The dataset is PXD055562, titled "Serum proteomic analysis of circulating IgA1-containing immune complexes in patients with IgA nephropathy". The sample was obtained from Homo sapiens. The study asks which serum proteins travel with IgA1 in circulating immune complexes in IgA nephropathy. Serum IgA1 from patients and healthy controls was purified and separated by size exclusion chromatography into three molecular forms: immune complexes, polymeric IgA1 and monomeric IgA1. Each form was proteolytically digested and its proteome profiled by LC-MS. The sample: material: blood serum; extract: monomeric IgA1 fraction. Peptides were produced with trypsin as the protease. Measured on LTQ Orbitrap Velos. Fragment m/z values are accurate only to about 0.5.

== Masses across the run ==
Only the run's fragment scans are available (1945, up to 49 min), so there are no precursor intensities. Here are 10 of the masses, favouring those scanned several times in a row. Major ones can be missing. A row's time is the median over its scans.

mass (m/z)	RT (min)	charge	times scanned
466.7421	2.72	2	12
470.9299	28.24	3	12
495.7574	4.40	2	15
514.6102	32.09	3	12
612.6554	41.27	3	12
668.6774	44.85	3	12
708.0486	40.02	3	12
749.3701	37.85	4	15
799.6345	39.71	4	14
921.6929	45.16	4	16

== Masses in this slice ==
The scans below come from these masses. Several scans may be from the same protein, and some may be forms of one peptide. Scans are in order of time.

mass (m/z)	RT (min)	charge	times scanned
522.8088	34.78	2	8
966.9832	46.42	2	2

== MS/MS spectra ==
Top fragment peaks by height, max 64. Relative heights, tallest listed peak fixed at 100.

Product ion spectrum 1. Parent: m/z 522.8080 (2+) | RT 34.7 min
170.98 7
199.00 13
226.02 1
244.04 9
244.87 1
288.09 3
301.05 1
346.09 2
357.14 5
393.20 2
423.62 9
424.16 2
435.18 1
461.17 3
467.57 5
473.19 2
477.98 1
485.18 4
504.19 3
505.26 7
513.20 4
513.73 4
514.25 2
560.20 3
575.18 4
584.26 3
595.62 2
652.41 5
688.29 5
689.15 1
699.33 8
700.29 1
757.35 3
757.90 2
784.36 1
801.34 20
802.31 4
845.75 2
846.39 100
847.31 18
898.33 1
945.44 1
Fragment ions: {"y2 +PK": 244.04, "y3 +I": 357.14, "y4 +Q": 485.18, "y5 +V": 584.26, "y6 +D": 699.33, "y7 +F": 846.39, "y7^2": 423.62, "b2 +VV": 199.00, "b3 +F": 346.09, "b4 +D": 461.17, "b5 +V": 560.20, "b6 +Q": 688.29, "b7 +I": 801.34, "a2": 170.98, "precursor-H2O^2": 513.73, "b6 M+1": 689.15, "y6 M+1": 700.29, "b7 M+1": 802.31, "y7 M+1": 847.31}
Peptide: VVFDVQIPK [confident]
Protein: Inter-alpha-trypsin inhibitor heavy chain H2 (ITIH2, P19823)

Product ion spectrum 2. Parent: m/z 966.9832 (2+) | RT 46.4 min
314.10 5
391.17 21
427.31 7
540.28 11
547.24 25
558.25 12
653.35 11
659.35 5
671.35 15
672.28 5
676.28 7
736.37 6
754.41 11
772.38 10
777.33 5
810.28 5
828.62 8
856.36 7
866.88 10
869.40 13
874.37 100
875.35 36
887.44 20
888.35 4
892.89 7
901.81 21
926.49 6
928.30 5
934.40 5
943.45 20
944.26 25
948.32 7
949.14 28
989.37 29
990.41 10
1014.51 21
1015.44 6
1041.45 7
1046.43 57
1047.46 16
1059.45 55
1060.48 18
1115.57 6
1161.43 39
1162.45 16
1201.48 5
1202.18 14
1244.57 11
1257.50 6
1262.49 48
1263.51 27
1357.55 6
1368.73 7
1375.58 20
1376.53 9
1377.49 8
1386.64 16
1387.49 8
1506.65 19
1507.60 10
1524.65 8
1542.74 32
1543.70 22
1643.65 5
Fragment ions: {"y3 +TDR": 391.17, "y5 +GV": 547.24, "y6 +E": 676.28, "y7 +T": 777.33, "y8 +P": 874.37, "y9 +D": 989.37, "y10 +G": 1046.43, "y11 +D": 1161.43, "y12 +T": 1262.49, "y13 +L": 1375.58, "y14 +M": 1506.65, "y15^2 +I": 810.28, "y16^2 +L": 866.88, "b3 +SIL": 314.10, "b4 +I": 427.31, "b5 +M": 558.25, "b6 +L": 671.35, "b7 +T": 772.38, "b8 +D": 887.44, "b10 +GD": 1059.45, "b12 +PT": 1257.50, "b13 +E": 1386.64, "b15 +GV": 1542.74, "b16 +T": 1643.65, "y6-NH3": 659.35, "y8-H2O": 856.36, "y12-H2O": 1244.57, "y13-H2O": 1357.55, "b5-H2O": 540.28, "b6-H2O": 653.35, "b7-H2O": 754.41, "b8-H2O": 869.40, "b9-H2O": 926.49, "b10-H2O": 1041.45, "b13-H2O": 1368.73, "b15-H2O": 1524.65, "b6 M+1": 672.28, "y8 M+1": 875.35, "b8 M+1": 888.35, "y9 M+1": 990.41, "y10 M+1": 1047.46, "b10 M+1": 1060.48, "y11 M+1": 1162.45, "y12 M+1": 1263.51, "y13 M+1": 1376.53, "b13 M+1": 1387.49, "y14 M+1": 1507.60, "b15 M+1": 1543.70}
Peptide: SILIMLTDGDPTEGVTDR [confident]
Protein: Inter-alpha-trypsin inhibitor heavy chain H1 (ITIH1, P19827)

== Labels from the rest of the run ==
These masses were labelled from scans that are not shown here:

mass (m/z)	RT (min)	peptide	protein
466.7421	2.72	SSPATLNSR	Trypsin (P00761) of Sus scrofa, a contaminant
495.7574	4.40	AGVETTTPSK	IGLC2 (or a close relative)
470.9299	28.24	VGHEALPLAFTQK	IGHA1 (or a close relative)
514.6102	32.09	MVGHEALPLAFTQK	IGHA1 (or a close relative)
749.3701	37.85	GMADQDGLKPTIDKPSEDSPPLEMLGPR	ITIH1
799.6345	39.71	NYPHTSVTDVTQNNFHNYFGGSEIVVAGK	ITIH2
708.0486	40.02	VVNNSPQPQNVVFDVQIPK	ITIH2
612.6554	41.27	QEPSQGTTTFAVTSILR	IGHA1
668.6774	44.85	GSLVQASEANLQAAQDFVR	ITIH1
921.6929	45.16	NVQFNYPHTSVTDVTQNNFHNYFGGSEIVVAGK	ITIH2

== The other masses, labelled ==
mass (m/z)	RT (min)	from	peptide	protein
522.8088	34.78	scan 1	VVFDVQIPK	ITIH2
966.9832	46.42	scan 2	SILIMLTDGDPTEGVTDR	ITIH1